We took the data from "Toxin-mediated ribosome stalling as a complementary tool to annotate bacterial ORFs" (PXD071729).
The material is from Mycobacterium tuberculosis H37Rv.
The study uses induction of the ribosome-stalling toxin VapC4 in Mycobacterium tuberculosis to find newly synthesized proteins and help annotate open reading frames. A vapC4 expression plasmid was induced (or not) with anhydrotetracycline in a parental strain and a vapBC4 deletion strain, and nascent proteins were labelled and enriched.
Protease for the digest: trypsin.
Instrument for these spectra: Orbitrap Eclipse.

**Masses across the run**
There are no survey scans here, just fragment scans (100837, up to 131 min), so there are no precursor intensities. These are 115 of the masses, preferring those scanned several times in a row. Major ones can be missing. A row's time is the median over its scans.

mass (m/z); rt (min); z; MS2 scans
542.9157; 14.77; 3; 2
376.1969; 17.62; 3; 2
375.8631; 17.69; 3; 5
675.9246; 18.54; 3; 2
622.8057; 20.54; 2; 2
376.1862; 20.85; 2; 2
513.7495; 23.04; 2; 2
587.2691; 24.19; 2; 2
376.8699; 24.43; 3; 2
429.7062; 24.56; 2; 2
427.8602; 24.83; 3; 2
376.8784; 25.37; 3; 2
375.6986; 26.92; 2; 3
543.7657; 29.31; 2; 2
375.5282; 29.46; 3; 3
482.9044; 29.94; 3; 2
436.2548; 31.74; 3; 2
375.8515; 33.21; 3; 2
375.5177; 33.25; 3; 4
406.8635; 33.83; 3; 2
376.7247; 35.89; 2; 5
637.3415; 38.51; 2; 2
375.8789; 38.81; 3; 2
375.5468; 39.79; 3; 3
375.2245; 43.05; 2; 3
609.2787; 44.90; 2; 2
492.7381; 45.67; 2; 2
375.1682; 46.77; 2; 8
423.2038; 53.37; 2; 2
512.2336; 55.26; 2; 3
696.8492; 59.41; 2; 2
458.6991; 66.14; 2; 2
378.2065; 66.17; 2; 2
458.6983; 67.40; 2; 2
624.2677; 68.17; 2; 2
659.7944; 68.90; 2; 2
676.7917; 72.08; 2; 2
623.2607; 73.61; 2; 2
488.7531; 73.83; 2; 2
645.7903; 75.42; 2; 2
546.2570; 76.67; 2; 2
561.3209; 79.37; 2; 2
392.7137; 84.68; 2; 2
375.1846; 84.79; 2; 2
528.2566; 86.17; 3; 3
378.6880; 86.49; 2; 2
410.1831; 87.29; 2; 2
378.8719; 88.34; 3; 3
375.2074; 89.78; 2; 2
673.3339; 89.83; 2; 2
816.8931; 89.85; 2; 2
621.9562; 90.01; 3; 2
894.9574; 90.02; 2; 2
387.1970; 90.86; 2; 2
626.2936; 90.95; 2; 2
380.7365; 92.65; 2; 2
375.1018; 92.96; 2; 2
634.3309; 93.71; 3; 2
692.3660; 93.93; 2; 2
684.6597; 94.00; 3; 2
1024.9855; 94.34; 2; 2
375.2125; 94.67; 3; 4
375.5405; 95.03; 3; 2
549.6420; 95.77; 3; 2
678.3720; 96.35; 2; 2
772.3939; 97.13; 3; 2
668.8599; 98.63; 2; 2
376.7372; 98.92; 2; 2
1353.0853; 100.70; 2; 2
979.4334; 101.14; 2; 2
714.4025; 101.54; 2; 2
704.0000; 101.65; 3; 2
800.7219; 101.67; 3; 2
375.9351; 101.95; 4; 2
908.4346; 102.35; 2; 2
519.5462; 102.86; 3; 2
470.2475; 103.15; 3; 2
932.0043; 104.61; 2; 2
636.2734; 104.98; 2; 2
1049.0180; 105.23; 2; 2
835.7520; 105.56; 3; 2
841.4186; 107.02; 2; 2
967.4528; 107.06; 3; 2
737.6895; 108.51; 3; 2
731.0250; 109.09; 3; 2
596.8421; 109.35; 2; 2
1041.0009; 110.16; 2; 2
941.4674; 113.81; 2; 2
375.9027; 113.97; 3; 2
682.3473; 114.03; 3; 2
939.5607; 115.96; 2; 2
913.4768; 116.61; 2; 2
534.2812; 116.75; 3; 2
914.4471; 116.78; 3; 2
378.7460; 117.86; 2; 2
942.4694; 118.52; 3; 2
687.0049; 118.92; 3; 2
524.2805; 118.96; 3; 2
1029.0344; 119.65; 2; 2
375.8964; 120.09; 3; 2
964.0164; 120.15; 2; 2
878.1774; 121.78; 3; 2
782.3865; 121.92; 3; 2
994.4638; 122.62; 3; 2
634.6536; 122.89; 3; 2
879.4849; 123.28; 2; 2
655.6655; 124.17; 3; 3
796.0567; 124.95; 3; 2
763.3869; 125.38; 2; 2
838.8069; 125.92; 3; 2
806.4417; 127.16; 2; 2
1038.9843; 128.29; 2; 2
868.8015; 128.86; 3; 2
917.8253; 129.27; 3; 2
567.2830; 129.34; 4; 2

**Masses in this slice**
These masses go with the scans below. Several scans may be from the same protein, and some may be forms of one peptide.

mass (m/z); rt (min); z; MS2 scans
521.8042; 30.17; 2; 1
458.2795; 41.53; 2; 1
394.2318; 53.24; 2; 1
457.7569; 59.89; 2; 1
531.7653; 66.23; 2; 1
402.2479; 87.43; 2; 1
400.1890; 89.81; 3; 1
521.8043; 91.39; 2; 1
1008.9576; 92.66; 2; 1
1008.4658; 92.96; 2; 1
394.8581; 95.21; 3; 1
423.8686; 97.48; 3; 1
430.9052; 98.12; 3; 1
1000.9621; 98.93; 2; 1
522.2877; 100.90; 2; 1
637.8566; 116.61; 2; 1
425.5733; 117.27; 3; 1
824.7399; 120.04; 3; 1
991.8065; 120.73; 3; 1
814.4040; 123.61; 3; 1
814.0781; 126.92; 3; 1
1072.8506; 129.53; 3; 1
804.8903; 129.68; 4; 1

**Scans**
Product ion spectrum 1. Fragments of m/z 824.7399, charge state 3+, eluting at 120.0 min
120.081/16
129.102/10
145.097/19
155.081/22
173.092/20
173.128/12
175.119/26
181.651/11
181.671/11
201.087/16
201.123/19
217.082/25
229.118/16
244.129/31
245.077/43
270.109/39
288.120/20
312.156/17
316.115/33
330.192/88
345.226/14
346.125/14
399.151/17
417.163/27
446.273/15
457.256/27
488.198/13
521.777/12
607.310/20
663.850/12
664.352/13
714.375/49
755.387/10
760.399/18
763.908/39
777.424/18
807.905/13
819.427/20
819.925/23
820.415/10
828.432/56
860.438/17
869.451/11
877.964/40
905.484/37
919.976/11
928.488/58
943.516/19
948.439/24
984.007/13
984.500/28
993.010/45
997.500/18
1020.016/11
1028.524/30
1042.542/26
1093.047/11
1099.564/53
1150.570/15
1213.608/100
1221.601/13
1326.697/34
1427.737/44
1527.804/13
Likeliest peptide: ATDEAETVEVTINGHQW(diox)LTGLR
Confidence in the match: fairly confident, 90%
Fragment ions: 145.10: a2+, 155.08: b2-H2O+, 173.09: b2+, 173.13: internal TV-CO, 175.12: y1+, 201.09: internal EA, 201.12: internal TV, 217.08: internal TD, 229.12: internal VE, 245.08: internal DE, 270.11: b3-H2O+, 288.12: b3+, 316.12: internal DEA, 345.23: y3+, 346.13: internal TDE, 399.15: b4-H2O+, 417.16: b4+, 446.27: y4+, 488.20: b5+, 521.78: y8++, 607.31: y10++, 663.85: y11++, 664.35: y11++ isotope, 714.38: y12++, 755.39: y13-NH3++, 760.40: y6-NH3+, 763.91: y13++, 777.42: y6+, 819.43: y14-H2O++, 819.93: y14-NH3++, 828.43: y14++, 869.45: y15-NH3++, 877.96: y15++, 905.48: y7+, 919.98: y16-NH3++, 928.49: y16++, 984.01: y17-H2O++, 984.50: y17-NH3++, 993.01: y17++, 1020.02: y18-NH3++, 1028.52: y18++, 1042.54: y8+, 1093.05: y19++, 1099.56: y9+, 1150.57: y20++, 1213.61: y10+, 1326.70: y11+, 1427.74: y12+

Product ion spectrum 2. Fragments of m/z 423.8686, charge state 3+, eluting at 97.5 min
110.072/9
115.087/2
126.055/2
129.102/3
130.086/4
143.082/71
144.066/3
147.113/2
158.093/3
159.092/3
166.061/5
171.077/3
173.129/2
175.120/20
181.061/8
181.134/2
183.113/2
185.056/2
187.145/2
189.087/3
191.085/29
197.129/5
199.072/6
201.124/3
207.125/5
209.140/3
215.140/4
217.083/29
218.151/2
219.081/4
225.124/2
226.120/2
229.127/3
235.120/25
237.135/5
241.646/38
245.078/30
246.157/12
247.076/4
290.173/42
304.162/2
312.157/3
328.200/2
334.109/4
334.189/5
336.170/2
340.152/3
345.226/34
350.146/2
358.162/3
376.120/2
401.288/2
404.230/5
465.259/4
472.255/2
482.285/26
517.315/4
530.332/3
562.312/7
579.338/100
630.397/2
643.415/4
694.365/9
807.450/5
Likeliest peptide: SMDELDPHVAR
Confidence in the match: confident, 99%
Fragment ions: 110.07: H immonium, 158.09: y1-NH3+, 175.12: y1+, 191.09: a2+, 207.13: internal PH-CO, 209.14: internal HV-CO, 217.08: internal DE-CO, 219.08: b2+, 229.13: y2-NH3+, 235.12: internal PH, 237.14: internal HV, 241.65: y4++, 245.08: internal DE, 246.16: y2+, 247.08: internal MD, 290.17: y5++, 328.20: y3-NH3+, 334.11: b3+, 334.19: internal PHV, 340.15: internal DEL-H2O, 345.23: y3+, 350.15: internal DPH, 358.16: internal DEL, 376.12: internal MDE, 404.23: y7++, 465.26: y4-NH3+, 482.29: y4+, 562.31: y5-NH3+, 579.34: y5+, 694.37: y6+, 807.45: y7+

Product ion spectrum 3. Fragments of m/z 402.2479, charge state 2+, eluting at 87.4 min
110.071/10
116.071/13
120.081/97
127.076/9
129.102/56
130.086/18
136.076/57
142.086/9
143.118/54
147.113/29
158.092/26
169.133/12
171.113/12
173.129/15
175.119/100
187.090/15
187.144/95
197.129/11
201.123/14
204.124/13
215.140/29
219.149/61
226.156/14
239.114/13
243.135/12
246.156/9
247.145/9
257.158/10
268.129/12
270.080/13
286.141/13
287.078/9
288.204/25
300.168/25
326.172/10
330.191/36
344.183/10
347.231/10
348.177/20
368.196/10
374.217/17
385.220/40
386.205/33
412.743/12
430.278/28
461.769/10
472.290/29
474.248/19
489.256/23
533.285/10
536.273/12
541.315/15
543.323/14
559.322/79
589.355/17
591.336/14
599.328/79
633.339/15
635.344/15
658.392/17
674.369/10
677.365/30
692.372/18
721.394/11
Likeliest peptide: TLELTVK
Confidence in the match: leaning, 80%
Fragment ions: 129.10: y1-H2O+, 130.09: y1-NH3+, 147.11: y1+, 187.14: a2+, 197.13: b2-H2O+, 215.14: b2+, 326.17: b3-H2O+, 344.18: b3+, 347.23: y3+, 589.36: y5+

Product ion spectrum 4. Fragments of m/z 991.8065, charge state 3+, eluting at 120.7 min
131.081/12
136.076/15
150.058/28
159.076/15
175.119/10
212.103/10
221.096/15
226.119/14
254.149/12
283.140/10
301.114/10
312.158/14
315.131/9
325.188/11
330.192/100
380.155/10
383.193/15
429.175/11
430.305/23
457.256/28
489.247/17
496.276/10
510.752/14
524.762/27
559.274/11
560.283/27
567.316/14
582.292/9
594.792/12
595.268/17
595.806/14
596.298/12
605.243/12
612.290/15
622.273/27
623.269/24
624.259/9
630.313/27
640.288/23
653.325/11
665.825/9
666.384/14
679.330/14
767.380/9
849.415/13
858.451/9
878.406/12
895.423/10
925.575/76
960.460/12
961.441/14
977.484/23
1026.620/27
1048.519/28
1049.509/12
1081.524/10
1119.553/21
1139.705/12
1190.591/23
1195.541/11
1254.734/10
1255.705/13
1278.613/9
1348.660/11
Likeliest peptide: VNEALHNAQAAASAYNDAAGEQLTAALSAM
Confidence in the match: fairly confident, 90%
Fragment ions: 136.08: Y immonium, 150.06: y1+, 221.10: y2+, 301.11: internal NDA, 315.13: internal NEA, 489.25: b9++, 524.76: b10++, 560.28: b11++, 595.81: b12++, 630.31: b13-H2O++, 665.83: b14-H2O++, 849.42: b8+, 960.46: b9-NH3+, 961.44: b20-H2O++, 977.48: b9+, 1048.52: b10+, 1119.55: b11+, 1190.59: b12+, 1348.66: b14+

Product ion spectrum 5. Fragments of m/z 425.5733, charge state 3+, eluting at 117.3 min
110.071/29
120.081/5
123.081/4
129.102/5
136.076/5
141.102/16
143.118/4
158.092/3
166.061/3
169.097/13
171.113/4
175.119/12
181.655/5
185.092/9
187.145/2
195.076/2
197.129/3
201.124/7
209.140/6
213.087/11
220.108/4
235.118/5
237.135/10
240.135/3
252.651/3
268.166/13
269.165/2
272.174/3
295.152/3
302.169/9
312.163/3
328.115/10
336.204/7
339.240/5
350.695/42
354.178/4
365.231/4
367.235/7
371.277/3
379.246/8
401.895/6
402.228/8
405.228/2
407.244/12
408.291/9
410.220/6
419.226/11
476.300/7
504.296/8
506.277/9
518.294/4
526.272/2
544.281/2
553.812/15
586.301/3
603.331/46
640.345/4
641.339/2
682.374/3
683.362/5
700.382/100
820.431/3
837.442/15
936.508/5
Likeliest peptide: APAVVHPPSMLR
Confidence in the match: confident, 99%
Fragment ions: 110.07: H immonium, 141.10: a2+, 143.12: internal AV-CO, 158.09: y1-NH3+, 169.10: b2+, 171.11: internal AV, 175.12: y1+, 185.09: internal PS, 209.14: internal VH-CO, 235.12: internal HP, 237.14: internal VH, 240.14: b3+, 268.17: internal PAV, 302.17: y5++, 336.20: internal VVH, 350.70: y6++, 367.24: internal PAVV, 401.90: y11+++, 402.23: y11+++ isotope, 407.24: internal AVVH, 410.22: y7-H2O++, 419.23: y7++, 504.30: internal PAVVH, 506.28: y4+, 518.29: y9++, 526.27: internal PPSML, 553.81: y10++, 586.30: y5-NH3+, 603.33: y5+, 682.37: y6-H2O+, 683.36: y6-NH3+, 700.38: y6+, 837.44: y7+, 936.51: y8+

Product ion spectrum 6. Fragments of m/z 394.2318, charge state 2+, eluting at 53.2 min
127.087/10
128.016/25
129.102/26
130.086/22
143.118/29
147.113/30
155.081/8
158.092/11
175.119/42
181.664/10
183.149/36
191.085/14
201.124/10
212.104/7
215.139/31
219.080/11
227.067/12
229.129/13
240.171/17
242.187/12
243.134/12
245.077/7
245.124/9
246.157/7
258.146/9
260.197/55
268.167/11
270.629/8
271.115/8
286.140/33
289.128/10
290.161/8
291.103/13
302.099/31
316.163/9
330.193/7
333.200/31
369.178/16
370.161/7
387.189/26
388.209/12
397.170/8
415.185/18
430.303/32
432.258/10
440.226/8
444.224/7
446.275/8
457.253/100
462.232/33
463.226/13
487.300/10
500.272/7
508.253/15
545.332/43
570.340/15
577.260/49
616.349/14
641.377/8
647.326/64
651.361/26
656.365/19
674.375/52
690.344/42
Likeliest peptide: IEDGLLK
Confidence in the match: confident, 99%
Fragment ions: 129.10: y1-H2O+, 130.09: y1-NH3+, 147.11: y1+, 215.14: a2+, 242.19: y2-H2O+, 243.13: b2+, 260.20: y2+, 286.14: internal DGL, 302.10: internal EDG, 387.19: a4+, 397.17: b4-H2O+, 415.19: b4+, 430.30: y4+, 545.33: y5+, 656.37: y6-H2O+, 674.38: y6+

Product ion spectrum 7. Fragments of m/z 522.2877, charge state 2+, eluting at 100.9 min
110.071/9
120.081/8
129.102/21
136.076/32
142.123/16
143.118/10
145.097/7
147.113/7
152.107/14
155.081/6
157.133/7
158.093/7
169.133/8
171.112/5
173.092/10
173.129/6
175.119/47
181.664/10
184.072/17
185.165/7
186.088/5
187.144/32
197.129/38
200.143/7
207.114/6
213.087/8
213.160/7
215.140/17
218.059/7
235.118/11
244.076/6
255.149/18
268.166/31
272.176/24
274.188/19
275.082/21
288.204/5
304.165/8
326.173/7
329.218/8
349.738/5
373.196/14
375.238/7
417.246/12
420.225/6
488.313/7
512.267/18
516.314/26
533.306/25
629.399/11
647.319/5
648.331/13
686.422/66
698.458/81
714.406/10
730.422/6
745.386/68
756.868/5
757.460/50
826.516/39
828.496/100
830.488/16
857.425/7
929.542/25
Likeliest peptide: GC(cam)GAPLLSLR
Confidence in the match: confident, 99%
Fragment ions: 158.09: y1-NH3+, 175.12: y1+, 218.06: b2+, 275.08: b3+, 288.20: y2+, 375.24: y3+, 698.46: y6+, 826.52: y8+
Probably co-isolated: LTAAGLVLER, charge 2, m/z 521.82; its peaks: 215.14: b2+, 304.17: y2+, 417.25: y3+, 516.31: y4+, 629.40: y5+, 686.42: y6+, 757.46: y7+, 828.50: y8+, 929.54: y9+

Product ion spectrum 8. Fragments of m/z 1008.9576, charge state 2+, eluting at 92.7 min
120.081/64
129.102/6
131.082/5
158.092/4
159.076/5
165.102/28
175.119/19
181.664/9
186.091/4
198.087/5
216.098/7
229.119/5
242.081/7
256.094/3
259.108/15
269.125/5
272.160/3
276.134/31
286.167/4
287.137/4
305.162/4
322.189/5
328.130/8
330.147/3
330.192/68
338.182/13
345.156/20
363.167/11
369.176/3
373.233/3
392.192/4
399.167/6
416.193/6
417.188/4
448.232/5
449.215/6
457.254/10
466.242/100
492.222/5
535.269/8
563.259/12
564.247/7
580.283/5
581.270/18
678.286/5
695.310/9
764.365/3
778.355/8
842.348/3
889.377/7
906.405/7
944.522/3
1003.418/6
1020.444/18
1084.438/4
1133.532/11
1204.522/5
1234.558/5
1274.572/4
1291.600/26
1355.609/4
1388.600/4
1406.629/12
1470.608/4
Likeliest peptide: FQSALDGTLNQM(ox)NN(deam)GSFR
Confidence in the match: fairly confident, 95%
Fragment ions: 120.08: F immonium, 131.08: internal SA-CO, 158.09: y1-NH3+, 159.08: internal SA, 175.12: y1+, 198.09: internal QS-H2O, 216.10: internal QS, 229.12: internal LD, 259.11: b2-NH3+, 269.13: internal QSA-H2O, 272.16: internal SAL, 276.13: b2+, 287.14: internal QSA, 305.16: y2-NH3+, 322.19: y2+, 345.16: b3-H2O+, 363.17: b3+, 392.19: y3-NH3+, 416.19: b4-H2O+, 448.23: y4-H2O+, 449.22: y4-NH3+, 466.24: y4+, 563.26: y5-H2O+, 564.25: y5-NH3+, 581.27: y5+, 678.29: y6-NH3+, 695.31: y6+, 842.35: y7+, 906.41: y8-CH4SO+, 1020.44: y9-CH4SO+, 1084.44: y9+, 1133.53: y10-CH4SO+, 1291.60: y12-CH4SO+, 1355.61: y12+, 1406.63: y13-CH4SO+

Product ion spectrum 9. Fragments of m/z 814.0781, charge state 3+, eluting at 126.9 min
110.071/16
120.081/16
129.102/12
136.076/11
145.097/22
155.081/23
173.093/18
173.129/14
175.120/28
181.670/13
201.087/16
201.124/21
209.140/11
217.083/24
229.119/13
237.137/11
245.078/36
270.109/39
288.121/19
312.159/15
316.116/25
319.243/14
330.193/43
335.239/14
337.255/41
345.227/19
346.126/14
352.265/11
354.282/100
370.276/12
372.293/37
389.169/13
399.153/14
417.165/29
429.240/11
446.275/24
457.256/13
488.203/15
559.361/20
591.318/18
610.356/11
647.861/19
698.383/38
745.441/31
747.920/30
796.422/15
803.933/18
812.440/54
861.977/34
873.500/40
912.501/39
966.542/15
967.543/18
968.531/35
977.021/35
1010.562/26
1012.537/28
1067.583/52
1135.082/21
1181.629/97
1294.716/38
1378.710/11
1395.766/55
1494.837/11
Relative to scan 1, the neutral mass is about 31.99 Da lighter. Recurring here: scan 1's b2+, b3+, b4+, b5+, y1+, y3+ and y4+. Shifted by that mass: that scan's y6+ to 745.44, y7+ to 873.50, y8+ to 1010.56, y9+ to 1067.58, y10+ to 1181.63.
Likeliest peptide: ATDEAETVEVTINGHQWLTGLR
Confidence in the match: confident, 99%
Fragment ions: 110.07: H immonium, 145.10: a2+, 155.08: b2-H2O+, 173.09: b2+, 173.13: internal TV-CO, 175.12: y1+, 201.09: internal EA, 201.12: internal TV, 217.08: internal TD, 229.12: internal VE, 245.08: internal DE, 270.11: b3-H2O+, 288.12: b3+, 316.12: internal DEA, 345.23: y3+, 346.13: internal TDE, 389.17: a4+, 399.15: b4-H2O+, 417.17: b4+, 429.24: internal TVEV, 446.28: y4+, 488.20: b5+, 559.36: y5+, 591.32: y10++, 647.86: y11++, 698.38: y12++, 745.44: y6+, 747.92: y13++, 803.93: y14-NH3++, 812.44: y14++, 861.98: y15++, 873.50: y7+, 912.50: y16++, 977.02: y17++, 1010.56: y8+, 1012.54: y18++, 1067.58: y9+, 1181.63: y10+, 1294.72: y11+, 1395.77: y12+, 1494.84: y13+

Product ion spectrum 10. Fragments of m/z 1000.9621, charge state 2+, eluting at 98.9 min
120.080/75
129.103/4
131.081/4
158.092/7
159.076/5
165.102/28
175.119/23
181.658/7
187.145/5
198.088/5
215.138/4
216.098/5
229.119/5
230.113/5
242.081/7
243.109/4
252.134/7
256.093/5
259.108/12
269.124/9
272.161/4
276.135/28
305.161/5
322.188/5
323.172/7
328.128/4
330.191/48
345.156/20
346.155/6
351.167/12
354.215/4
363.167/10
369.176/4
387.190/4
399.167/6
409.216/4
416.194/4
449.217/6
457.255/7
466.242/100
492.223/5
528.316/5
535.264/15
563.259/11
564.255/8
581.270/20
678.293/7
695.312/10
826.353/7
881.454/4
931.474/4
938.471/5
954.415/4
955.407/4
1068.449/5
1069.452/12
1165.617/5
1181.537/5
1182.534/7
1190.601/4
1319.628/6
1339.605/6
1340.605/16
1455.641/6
Relative to scan 8, the neutral mass is about 15.99 Da lighter. Recurring here: scan 8's b2+, b3+, y1+, y2+, y4+, y5+ and y6+. Moved by the same mass: that scan's y7+ to 826.35, y9+ to 1068.45, y12+ to 1339.61.
Likeliest peptide: FQSALDGTLNQMNN(deam)GSFR
Confidence in the match: confident, 99%
Fragment ions: 120.08: F immonium, 131.08: internal SA-CO, 158.09: y1-NH3+, 159.08: internal SA, 175.12: y1+, 187.15: internal TL-CO, 198.09: internal QS-H2O, 215.14: internal TL, 216.10: internal QS, 229.12: internal LD, 243.11: internal NQ, 259.11: b2-NH3+, 272.16: internal SAL, 276.14: b2+, 305.16: y2-NH3+, 322.19: y2+, 345.16: b3-H2O+, 363.17: b3+, 387.19: internal SALD, 409.22: y3+, 416.19: b4-H2O+, 449.22: y4-NH3+, 466.24: y4+, 563.26: y5-H2O+, 581.27: y5+, 695.31: y6+, 826.35: y7+, 954.42: y8+, 1068.45: y9+, 1181.54: y10+, 1339.61: y12+

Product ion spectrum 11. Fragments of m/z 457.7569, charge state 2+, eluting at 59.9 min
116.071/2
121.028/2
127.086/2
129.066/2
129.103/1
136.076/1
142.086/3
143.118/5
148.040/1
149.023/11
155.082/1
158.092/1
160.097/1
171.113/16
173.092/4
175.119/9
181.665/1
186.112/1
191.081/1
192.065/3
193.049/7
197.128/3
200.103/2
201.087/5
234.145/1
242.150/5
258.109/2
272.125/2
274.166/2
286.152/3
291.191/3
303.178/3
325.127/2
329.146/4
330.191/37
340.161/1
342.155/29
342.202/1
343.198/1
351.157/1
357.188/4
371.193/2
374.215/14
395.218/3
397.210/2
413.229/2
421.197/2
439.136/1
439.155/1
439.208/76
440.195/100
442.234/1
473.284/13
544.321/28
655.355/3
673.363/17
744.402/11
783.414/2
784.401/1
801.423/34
Likeliest peptide: LGAEAVAQR
Confidence in the match: confident, 99%
Fragment ions: 143.12: a2+, 158.09: y1-NH3+, 171.11: b2+, 175.12: y1+, 242.15: b3+, 258.11: internal GAE, 272.13: internal AEA, 286.15: y2-NH3+, 303.18: y2+, 329.15: internal GAEA, 343.20: a4+, 357.19: y3-NH3+, 371.19: b4+, 374.22: y3+, 442.23: b5+, 473.28: y4+, 544.32: y5+, 655.36: y6-H2O+, 673.36: y6+, 744.40: y7+, 783.41: y8-H2O+, 784.40: y8-NH3+, 801.42: y8+

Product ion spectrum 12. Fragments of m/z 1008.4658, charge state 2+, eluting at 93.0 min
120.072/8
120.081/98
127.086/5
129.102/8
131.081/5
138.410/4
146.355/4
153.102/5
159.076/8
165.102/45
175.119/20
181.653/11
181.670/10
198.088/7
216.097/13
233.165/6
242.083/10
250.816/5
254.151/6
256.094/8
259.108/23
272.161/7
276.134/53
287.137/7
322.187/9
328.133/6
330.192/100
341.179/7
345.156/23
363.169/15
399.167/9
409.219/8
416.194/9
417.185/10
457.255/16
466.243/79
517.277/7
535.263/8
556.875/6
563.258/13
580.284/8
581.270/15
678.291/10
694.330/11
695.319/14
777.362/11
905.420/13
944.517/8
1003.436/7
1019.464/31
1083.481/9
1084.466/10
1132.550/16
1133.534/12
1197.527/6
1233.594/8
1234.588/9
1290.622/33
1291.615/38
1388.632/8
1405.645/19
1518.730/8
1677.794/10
Relative to scan 8, the neutral mass is about 0.98 Da lighter. Recurring here: that scan's b2+, b3+, y1+, y2+ and y4+. Shifted by that mass: scan 8's y5+ to 580.28, y6+ to 694.33.
Likeliest peptide: FQSALDGTLNQM(ox)NNGSFR
Confidence in the match: confident, 99%
Fragment ions: 120.08: F immonium, 175.12: y1+, 254.15: internal SAL-H2O, 259.11: b2-NH3+, 272.16: internal SAL, 276.13: b2+, 287.14: internal QSA, 322.19: y2+, 345.16: b3-H2O+, 363.17: b3+, 409.22: y3+, 416.19: b4-H2O+, 466.24: y4+, 563.26: y5-NH3+, 580.28: y5+, 694.33: y6+, 777.36: y7-CH4SO+, 905.42: y8-CH4SO+, 1019.46: y9-CH4SO+, 1083.48: y9+, 1132.55: y10-CH4SO+, 1233.59: y11-CH4SO+, 1234.59: y11-CH4SO+ isotope, 1290.62: y12-CH4SO+, 1291.62: y12-CH4SO+ isotope, 1405.65: y13-CH4SO+, 1518.73: y14-CH4SO+

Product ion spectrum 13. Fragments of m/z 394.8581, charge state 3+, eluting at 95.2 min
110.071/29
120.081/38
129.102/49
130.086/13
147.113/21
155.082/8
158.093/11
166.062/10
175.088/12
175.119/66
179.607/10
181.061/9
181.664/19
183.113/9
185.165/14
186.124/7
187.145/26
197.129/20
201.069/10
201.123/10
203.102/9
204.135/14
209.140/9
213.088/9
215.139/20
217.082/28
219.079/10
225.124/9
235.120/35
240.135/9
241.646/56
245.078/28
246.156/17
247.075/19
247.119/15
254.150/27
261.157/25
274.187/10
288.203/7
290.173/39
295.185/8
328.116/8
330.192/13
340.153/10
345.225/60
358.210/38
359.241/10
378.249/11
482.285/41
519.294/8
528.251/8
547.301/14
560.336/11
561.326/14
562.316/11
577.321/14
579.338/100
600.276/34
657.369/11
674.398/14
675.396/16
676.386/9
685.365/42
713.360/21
Relative to scan 2, the neutral mass is about 87.03 Da lighter. Recurring here: scan 2's y1+, y2+, y3+, y4+, y4++, y5+ and y5++. Moved by the same mass: scan 2's b3+ to 247.08 (b2+ here).
Likeliest peptide: MDELDPHVAR
Confidence in the match: confident, 99%
Fragment ions: 110.07: H immonium, 158.09: y1-NH3+, 175.12: y1+, 219.08: a2+, 241.65: y4++, 246.16: y2+, 247.08: b2+, 290.17: y5++, 345.23: y3+, 482.29: y4+, 562.32: y5-NH3+, 579.34: y5+

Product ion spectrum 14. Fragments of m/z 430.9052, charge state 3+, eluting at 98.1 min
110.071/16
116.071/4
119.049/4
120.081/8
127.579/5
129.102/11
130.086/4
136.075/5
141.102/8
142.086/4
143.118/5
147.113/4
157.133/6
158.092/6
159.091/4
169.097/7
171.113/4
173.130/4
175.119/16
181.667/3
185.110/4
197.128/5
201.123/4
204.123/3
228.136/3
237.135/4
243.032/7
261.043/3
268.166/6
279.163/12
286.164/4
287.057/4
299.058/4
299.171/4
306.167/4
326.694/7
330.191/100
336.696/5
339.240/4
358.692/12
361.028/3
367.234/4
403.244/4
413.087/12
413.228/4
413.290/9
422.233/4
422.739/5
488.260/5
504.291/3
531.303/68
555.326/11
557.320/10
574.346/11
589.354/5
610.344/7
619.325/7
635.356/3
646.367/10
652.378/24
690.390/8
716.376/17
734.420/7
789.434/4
Relative to scan 5, the neutral mass is about 16.00 Da heavier. Shared peaks include scan 5's b2+ and y1+. Moved by the same mass, divided by the ion's charge: that scan's y5+ to 619.33, y6+ to 716.38, y6++ to 358.69.
Likeliest peptide: APAVVHPPSM(ox)LR
Confidence in the match: fairly confident, 90%
Fragment ions: 110.07: H immonium, 141.10: a2+, 158.09: y1-NH3+, 169.10: b2+, 175.12: y1+, 268.17: internal PAV, 279.16: b6-H2O++, 326.69: y6-CH4SO++, 336.70: b7++, 358.69: y6++, 367.23: internal PAVV, 504.29: internal PAVVH, 555.33: y5-CH4SO+, 557.32: b6-H2O+, 619.33: y5+, 652.38: y6-CH4SO+, 716.38: y6+, 789.43: y7-CH4SO+

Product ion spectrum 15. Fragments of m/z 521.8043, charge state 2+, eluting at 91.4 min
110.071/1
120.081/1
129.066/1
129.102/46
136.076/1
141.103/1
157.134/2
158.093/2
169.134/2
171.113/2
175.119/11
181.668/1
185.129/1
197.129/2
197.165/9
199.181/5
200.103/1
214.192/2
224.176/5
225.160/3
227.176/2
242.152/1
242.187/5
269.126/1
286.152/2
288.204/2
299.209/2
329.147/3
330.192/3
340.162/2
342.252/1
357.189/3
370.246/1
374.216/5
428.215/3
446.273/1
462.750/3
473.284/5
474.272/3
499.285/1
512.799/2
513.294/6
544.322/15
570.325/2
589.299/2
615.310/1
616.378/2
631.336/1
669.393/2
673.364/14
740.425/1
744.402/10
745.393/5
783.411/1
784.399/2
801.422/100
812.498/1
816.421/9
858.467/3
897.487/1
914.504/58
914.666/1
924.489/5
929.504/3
Against scan 11, the neutral mass is about 128.09 Da heavier. Shared peaks include scan 11's y1+, y3+, y4+, y5+, y6+, y7+ and y8+. Moved by the same mass: scan 11's b2+ to 299.21 (b3+ here), b3+ to 370.25 (b4+ here), b4+ to 499.29 (b5+ here), b5+ to 570.33 (b6+ here).
Likeliest peptide: KLGAEAVAQR
Confidence in the match: confident, 99%
Fragment ions: 129.07: internal GA, 158.09: y1-NH3+, 171.11: internal LG, 175.12: y1+, 200.10: internal AQ, 214.19: a2+, 224.18: b2-H2O+, 225.16: b2-NH3+, 242.15: internal LGA, 242.19: b2+, 286.15: y2-NH3+, 299.21: b3+, 329.15: internal GAEA, 342.25: a4+, 357.19: y3-NH3+, 370.25: b4+, 374.22: y3+, 473.28: y4+, 499.29: b5+, 512.80: precursor-H2O++, 513.29: precursor-NH3++, 544.32: y5+, 570.33: b6+, 669.39: b7+, 673.36: y6+, 740.43: b8+, 744.40: y7+, 783.41: y8-H2O+, 784.40: y8-NH3+, 801.42: y8+, 897.49: y9-NH3+, 914.50: y9+

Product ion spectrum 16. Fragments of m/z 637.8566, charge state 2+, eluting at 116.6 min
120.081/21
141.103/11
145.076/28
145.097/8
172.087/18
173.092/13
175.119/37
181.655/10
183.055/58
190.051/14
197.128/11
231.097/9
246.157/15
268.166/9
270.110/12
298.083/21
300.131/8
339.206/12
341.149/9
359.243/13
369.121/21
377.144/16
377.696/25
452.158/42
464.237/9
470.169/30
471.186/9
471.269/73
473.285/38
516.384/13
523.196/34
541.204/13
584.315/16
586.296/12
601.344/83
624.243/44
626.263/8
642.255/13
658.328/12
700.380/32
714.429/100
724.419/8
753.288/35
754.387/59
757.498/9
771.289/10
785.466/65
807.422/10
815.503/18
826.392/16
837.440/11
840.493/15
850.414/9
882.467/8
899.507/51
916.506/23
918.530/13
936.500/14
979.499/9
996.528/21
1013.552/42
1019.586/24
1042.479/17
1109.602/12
The same neutral mass as scan 5, at another charge. Recurring here: that scan's y1+, y6+, y7+ and y8+.
Likeliest peptide: APAVVHPPSMLR
Confidence in the match: fairly confident, 90%
Fragment ions: 141.10: a2+, 175.12: y1+, 339.21: b4+, 586.30: y5-NH3+, 700.38: y6+, 837.44: y7+, 936.50: y8+

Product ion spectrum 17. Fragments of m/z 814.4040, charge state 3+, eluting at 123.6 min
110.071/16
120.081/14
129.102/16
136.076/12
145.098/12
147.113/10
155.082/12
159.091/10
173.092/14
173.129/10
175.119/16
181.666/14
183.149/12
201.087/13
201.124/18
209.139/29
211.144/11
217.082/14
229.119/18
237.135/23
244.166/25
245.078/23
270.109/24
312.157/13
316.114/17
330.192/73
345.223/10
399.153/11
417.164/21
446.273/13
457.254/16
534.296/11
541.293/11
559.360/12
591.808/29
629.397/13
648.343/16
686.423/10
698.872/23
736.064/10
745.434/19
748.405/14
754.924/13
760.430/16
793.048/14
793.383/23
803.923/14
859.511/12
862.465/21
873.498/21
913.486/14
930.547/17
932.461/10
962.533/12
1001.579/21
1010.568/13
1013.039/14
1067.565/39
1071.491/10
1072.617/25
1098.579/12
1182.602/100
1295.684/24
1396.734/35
Compared with scan 9, the neutral mass is about 0.98 Da heavier. The peaks in common include scan 9's y1+, y3+, y4+, y5+, y6+, y7+, y8+ and y9+. Moved by the same mass, divided by the ion's charge: that scan's y10+ to 1182.60, y10++ to 591.81, y11+ to 1295.68, y11++ to 648.34, y12+ to 1396.73.
Likeliest peptide: ATDEAETVEVTIN(deam)GHQWLTGLR
Confidence in the match: confident, 99%
Fragment ions: 110.07: H immonium, 145.10: a2+, 155.08: b2-H2O+, 159.09: W immonium, 173.09: b2+, 173.13: internal TV-CO, 175.12: y1+, 201.09: internal EA, 201.12: internal TV, 217.08: internal TD, 229.12: internal VE, 245.08: internal DE, 270.11: b3-H2O+, 316.11: internal DEA, 345.22: y3+, 399.15: b4-H2O+, 417.16: b4+, 446.27: y4+, 534.30: y9++, 559.36: y5+, 591.81: y10++, 648.34: y11++, 698.87: y12++, 745.43: y6+, 748.41: y13++, 803.92: y14-H2O++, 862.47: y15++, 873.50: y7+, 1010.57: y8+, 1013.04: y18++, 1067.57: y9+, 1182.60: y10+, 1295.68: y11+, 1396.73: y12+

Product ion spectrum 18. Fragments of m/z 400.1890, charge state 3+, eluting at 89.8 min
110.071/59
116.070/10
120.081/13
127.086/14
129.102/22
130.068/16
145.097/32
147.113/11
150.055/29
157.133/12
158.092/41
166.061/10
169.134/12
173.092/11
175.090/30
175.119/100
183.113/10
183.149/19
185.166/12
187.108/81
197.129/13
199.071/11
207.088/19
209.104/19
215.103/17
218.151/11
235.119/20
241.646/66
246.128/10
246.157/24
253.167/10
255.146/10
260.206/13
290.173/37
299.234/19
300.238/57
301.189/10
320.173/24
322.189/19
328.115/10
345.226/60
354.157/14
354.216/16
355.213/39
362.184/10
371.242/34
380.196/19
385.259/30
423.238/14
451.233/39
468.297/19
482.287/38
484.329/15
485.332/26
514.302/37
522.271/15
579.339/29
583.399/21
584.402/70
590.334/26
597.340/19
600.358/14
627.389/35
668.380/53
Compared with scan 13, the neutral mass is about 15.99 Da heavier. Shared peaks include that scan's y1+, y2+, y3+, y4+, y4++, y5+ and y5++.
Likeliest peptide: M(ox)DELDPHVAR
Confidence in the match: confident, 99%
Fragment ions: 110.07: H immonium, 158.09: y1-NH3+, 175.12: y1+, 199.07: b2-CH4SO+, 241.65: y4++, 246.16: y2+, 290.17: y5++, 328.12: b3-CH4SO+, 345.23: y3+, 482.29: y4+, 579.34: y5+
Probably co-isolated: MAELHAK, charge 2, m/z 400.21; its peaks: 147.11: y1+, 218.15: y2+, 355.21: y3+, 468.30: y4+, 597.34: y5+, 668.38: y6+

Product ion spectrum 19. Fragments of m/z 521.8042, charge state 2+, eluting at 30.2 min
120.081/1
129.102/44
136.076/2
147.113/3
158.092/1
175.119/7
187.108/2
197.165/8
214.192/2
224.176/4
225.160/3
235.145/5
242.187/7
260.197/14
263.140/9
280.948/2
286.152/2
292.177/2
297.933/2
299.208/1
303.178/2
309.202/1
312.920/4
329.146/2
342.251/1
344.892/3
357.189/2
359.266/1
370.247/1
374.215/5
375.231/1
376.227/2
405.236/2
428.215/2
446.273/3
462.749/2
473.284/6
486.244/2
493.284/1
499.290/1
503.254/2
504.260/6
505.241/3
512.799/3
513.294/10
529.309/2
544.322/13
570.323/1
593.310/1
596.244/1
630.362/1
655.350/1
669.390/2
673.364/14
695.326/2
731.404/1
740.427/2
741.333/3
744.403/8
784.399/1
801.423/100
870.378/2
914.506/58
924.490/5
Same precursor as scan 15, but 61 min earlier. Recurring here: that scan's y1+, y3+, y4+, y5+, y6+, y7+, y8+ and y9+.
Likeliest peptide: KLGAEAVAQR
Confidence in the match: confident, 99%
Fragment ions: 158.09: y1-NH3+, 175.12: y1+, 214.19: a2+, 224.18: b2-H2O+, 225.16: b2-NH3+, 242.19: b2+, 286.15: y2-NH3+, 299.21: b3+, 303.18: y2+, 329.15: internal GAEA, 342.25: a4+, 357.19: y3-NH3+, 370.25: b4+, 374.22: y3+, 473.28: y4+, 499.29: b5+, 512.80: precursor-H2O++, 513.29: precursor-NH3++, 544.32: y5+, 570.32: b6+, 655.35: y6-H2O+, 669.39: b7+, 673.36: y6+, 740.43: b8+, 744.40: y7+, 784.40: y8-NH3+, 801.42: y8+, 914.51: y9+

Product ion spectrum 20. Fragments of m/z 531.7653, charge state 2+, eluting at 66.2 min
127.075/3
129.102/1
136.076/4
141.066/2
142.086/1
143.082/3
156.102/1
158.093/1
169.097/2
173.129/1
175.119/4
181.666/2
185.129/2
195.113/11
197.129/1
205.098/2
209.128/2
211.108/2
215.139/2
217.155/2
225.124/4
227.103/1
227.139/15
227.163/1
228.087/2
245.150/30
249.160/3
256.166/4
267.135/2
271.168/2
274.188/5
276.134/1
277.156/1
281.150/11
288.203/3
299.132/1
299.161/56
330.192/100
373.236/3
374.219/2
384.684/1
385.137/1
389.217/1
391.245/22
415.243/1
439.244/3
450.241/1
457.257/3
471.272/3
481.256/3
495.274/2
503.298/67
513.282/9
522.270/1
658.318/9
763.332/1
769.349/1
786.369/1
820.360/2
Likeliest peptide: LYQPGDDVR
Confidence in the match: fairly confident, 90%
Fragment ions: 136.08: Y immonium, 158.09: y1-NH3+, 175.12: y1+, 249.16: a2+, 274.19: y2+, 277.16: b2+, 384.68: y7-H2O++, 389.22: y3+, 658.32: y6+, 769.35: y7-NH3+, 786.37: y7+

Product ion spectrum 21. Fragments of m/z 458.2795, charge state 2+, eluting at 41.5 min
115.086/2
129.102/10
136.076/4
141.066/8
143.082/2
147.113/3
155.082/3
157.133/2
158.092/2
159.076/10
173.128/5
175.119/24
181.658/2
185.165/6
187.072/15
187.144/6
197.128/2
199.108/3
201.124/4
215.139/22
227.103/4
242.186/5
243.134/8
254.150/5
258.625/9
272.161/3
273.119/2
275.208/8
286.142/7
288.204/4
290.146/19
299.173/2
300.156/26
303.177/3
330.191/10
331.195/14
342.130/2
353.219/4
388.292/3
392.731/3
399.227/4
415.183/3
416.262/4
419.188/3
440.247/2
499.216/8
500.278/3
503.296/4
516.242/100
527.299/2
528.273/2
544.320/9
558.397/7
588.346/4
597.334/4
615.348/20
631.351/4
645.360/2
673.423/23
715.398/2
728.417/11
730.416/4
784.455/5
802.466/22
Relative to scan 6, the neutral mass is about 128.10 Da heavier. The peaks in common include that scan's b2+, b4+ and y1+. Moved by the same mass: that scan's y2+ to 388.29 (y3+ here), y4+ to 558.40 (y5+ here), y5+ to 673.42 (y6+ here), y6+ to 802.47 (y7+ here).
Likeliest peptide: IEDGLLKK
Confidence in the match: confident, 99%
Fragment ions: 129.10: y1-H2O+, 147.11: y1+, 215.14: a2+, 243.13: b2+, 275.21: y2+, 286.14: internal DGL, 388.29: y3+, 392.73: y7-H2O++, 415.18: b4+, 558.40: y5+, 673.42: y6+, 784.46: y7-H2O+, 802.47: y7+
Probably co-isolated: ADLVPEDR, charge 2, m/z 457.73; its peaks: 175.12: y1+, 187.07: b2+, 290.15: y2+, 300.16: b3+, 399.23: b4+, 419.19: y3+, 516.24: y4+

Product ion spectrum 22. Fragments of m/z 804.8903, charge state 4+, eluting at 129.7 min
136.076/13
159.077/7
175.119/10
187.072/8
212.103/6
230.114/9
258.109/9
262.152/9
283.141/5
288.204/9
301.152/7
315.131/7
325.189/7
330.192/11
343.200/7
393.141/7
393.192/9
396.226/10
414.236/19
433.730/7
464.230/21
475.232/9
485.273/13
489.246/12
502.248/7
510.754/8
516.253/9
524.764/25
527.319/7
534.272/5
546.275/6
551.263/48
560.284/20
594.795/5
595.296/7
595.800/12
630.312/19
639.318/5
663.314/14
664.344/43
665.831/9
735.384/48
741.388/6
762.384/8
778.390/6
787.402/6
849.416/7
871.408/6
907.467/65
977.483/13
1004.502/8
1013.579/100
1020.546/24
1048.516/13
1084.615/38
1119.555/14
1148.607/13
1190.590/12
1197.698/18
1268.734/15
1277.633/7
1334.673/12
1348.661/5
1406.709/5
Against scan 4, the neutral mass is about 243.13 Da heavier. The peaks in common include scan 4's b9++, b10+, b10++, b11+, b11++, b12+, b12++ and b14+. Moved by the same mass: scan 4's y1+ to 393.19 (y3+ here), y2+ to 464.23 (y4+ here).
Likeliest peptide: VNEALHNAQAAASAYNDAAGEQLTAALSAMSR
Confidence in the match: confident, 99%
Fragment ions: 136.08: Y immonium, 159.08: internal AS, 175.12: y1+, 187.07: internal DA, 212.10: internal AAS-H2O, 230.11: internal AAS, 258.11: internal EQ, 262.15: y2+, 301.15: internal AAAS, 315.13: internal NEA, 325.19: internal QLT-H2O, 343.20: internal QLT, 393.14: internal YND, 393.19: y3+, 414.24: internal QLTA, 464.23: y4+, 489.25: b9++, 516.25: b10-NH3++, 524.76: b10++, 551.26: y5+, 560.28: b11++, 595.80: b12++, 630.31: b13-H2O++, 639.32: b13++, 664.34: b6+, 665.83: b14-H2O++, 735.38: y7+, 778.39: b7+, 849.42: b8+, 907.47: y9+, 977.48: b9+, 1020.55: y10+, 1048.52: b10+, 1119.56: b11+, 1148.61: y11+, 1190.59: b12+, 1277.63: b13+, 1334.67: y13+, 1348.66: b14+

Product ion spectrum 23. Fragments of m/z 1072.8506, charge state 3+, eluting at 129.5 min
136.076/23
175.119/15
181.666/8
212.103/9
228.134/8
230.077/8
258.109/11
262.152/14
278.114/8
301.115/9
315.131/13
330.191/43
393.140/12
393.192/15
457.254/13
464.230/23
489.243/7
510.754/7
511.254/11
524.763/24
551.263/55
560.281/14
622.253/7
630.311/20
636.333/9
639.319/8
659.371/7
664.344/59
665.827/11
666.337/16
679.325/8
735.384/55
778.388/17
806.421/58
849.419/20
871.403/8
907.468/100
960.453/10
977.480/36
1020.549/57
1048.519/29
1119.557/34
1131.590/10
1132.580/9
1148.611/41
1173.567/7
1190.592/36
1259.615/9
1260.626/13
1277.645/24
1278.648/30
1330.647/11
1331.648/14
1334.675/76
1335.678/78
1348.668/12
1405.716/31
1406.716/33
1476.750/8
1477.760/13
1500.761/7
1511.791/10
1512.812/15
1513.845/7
Same neutral mass as scan 22, in a different charge state and at about the same time. Shared peaks include scan 22's y3+, y4+, y5+, y7+, y9+, y10+, y11+ and y13+.
Likeliest peptide: VNEALHNAQAAASAYNDAAGEQLTAALSAMSR
Confidence in the match: confident, 99%
Fragment ions: 136.08: Y immonium, 175.12: y1+, 230.08: internal ND, 258.11: internal EQ, 262.15: y2+, 278.11: internal YN, 301.12: internal NDA, 315.13: internal NEA, 393.14: internal YND, 393.19: y3+, 464.23: y4+, 489.24: b9++, 524.76: b10++, 551.26: y5+, 560.28: b11++, 630.31: b13-H2O++, 639.32: b13++, 664.34: b6+, 665.83: b14-H2O++, 735.38: y7+, 778.39: b7+, 806.42: y8+, 849.42: b8+, 907.47: y9+, 960.45: b9-NH3+, 977.48: b9+, 1020.55: y10+, 1048.52: b10+, 1119.56: b11+, 1131.59: y11-NH3+, 1148.61: y11+, 1173.57: b12-NH3+, 1190.59: b12+, 1259.62: b13-H2O+, 1260.63: y12-NH3+, 1330.65: b14-H2O+, 1331.65: b14-NH3+, 1334.68: y13+, 1335.68: y13+ isotope, 1348.67: b14+, 1405.72: y14+, 1406.72: y14+ isotope, 1476.75: y15+, 1477.76: y15+ isotope

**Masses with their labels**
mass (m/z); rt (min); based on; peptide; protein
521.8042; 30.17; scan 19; KLGAEAVAQR; espL
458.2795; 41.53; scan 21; IEDGLLKK; espL
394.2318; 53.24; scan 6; IEDGLLK; espL
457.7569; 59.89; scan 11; LGAEAVAQR; espL
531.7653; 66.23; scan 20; LYQPGDDVR; Rv1480
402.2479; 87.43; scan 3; TLELTVK (uncertain); Rv1480, if the peptide is right
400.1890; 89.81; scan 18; M(ox)DELDPHVAR; espL
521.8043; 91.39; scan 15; KLGAEAVAQR; espL
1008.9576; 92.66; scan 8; FQSALDGTLNQM(ox)NN(deam)GSFR; espL
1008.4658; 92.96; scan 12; FQSALDGTLNQM(ox)NNGSFR; espL
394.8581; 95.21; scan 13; MDELDPHVAR; espL
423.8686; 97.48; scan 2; SMDELDPHVAR; espL
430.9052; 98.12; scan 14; APAVVHPPSM(ox)LR; Rv1480
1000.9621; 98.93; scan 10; FQSALDGTLNQMNN(deam)GSFR; espL
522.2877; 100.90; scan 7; GC(cam)GAPLLSLR; Rv1480
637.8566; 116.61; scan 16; APAVVHPPSMLR; Rv1480
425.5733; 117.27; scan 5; APAVVHPPSMLR; Rv1480
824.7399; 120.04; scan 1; ATDEAETVEVTINGHQW(diox)LTGLR; espL
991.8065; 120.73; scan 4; VNEALHNAQAAASAYNDAAGEQLTAALSAM; espL
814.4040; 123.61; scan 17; ATDEAETVEVTIN(deam)GHQWLTGLR; espL
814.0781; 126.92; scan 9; ATDEAETVEVTINGHQWLTGLR; espL
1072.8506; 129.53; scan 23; VNEALHNAQAAASAYNDAAGEQLTAALSAMSR; espL
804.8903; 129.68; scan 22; VNEALHNAQAAASAYNDAAGEQLTAALSAMSR; espL

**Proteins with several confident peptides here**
- Scans 1, 2, 4, 6, 8, 9, 10, 11, 12, 13, 15, 17, 18, 19, 21, 22 and 23: 10 peptides of ESX-1 secretion-associated protein EspL (espL, P9WJB9). These scans cover residues 2-12 and 20-108 of its 115 residues.
- Scans 5, 7, 14, 16 and 20: 3 peptides of Uncharacterized protein Rv1480 (Rv1480, P9WLX5). These scans cover residues 6-17, 64-72 and 283-292 of its 317 residues. Scan 3 may belong here too.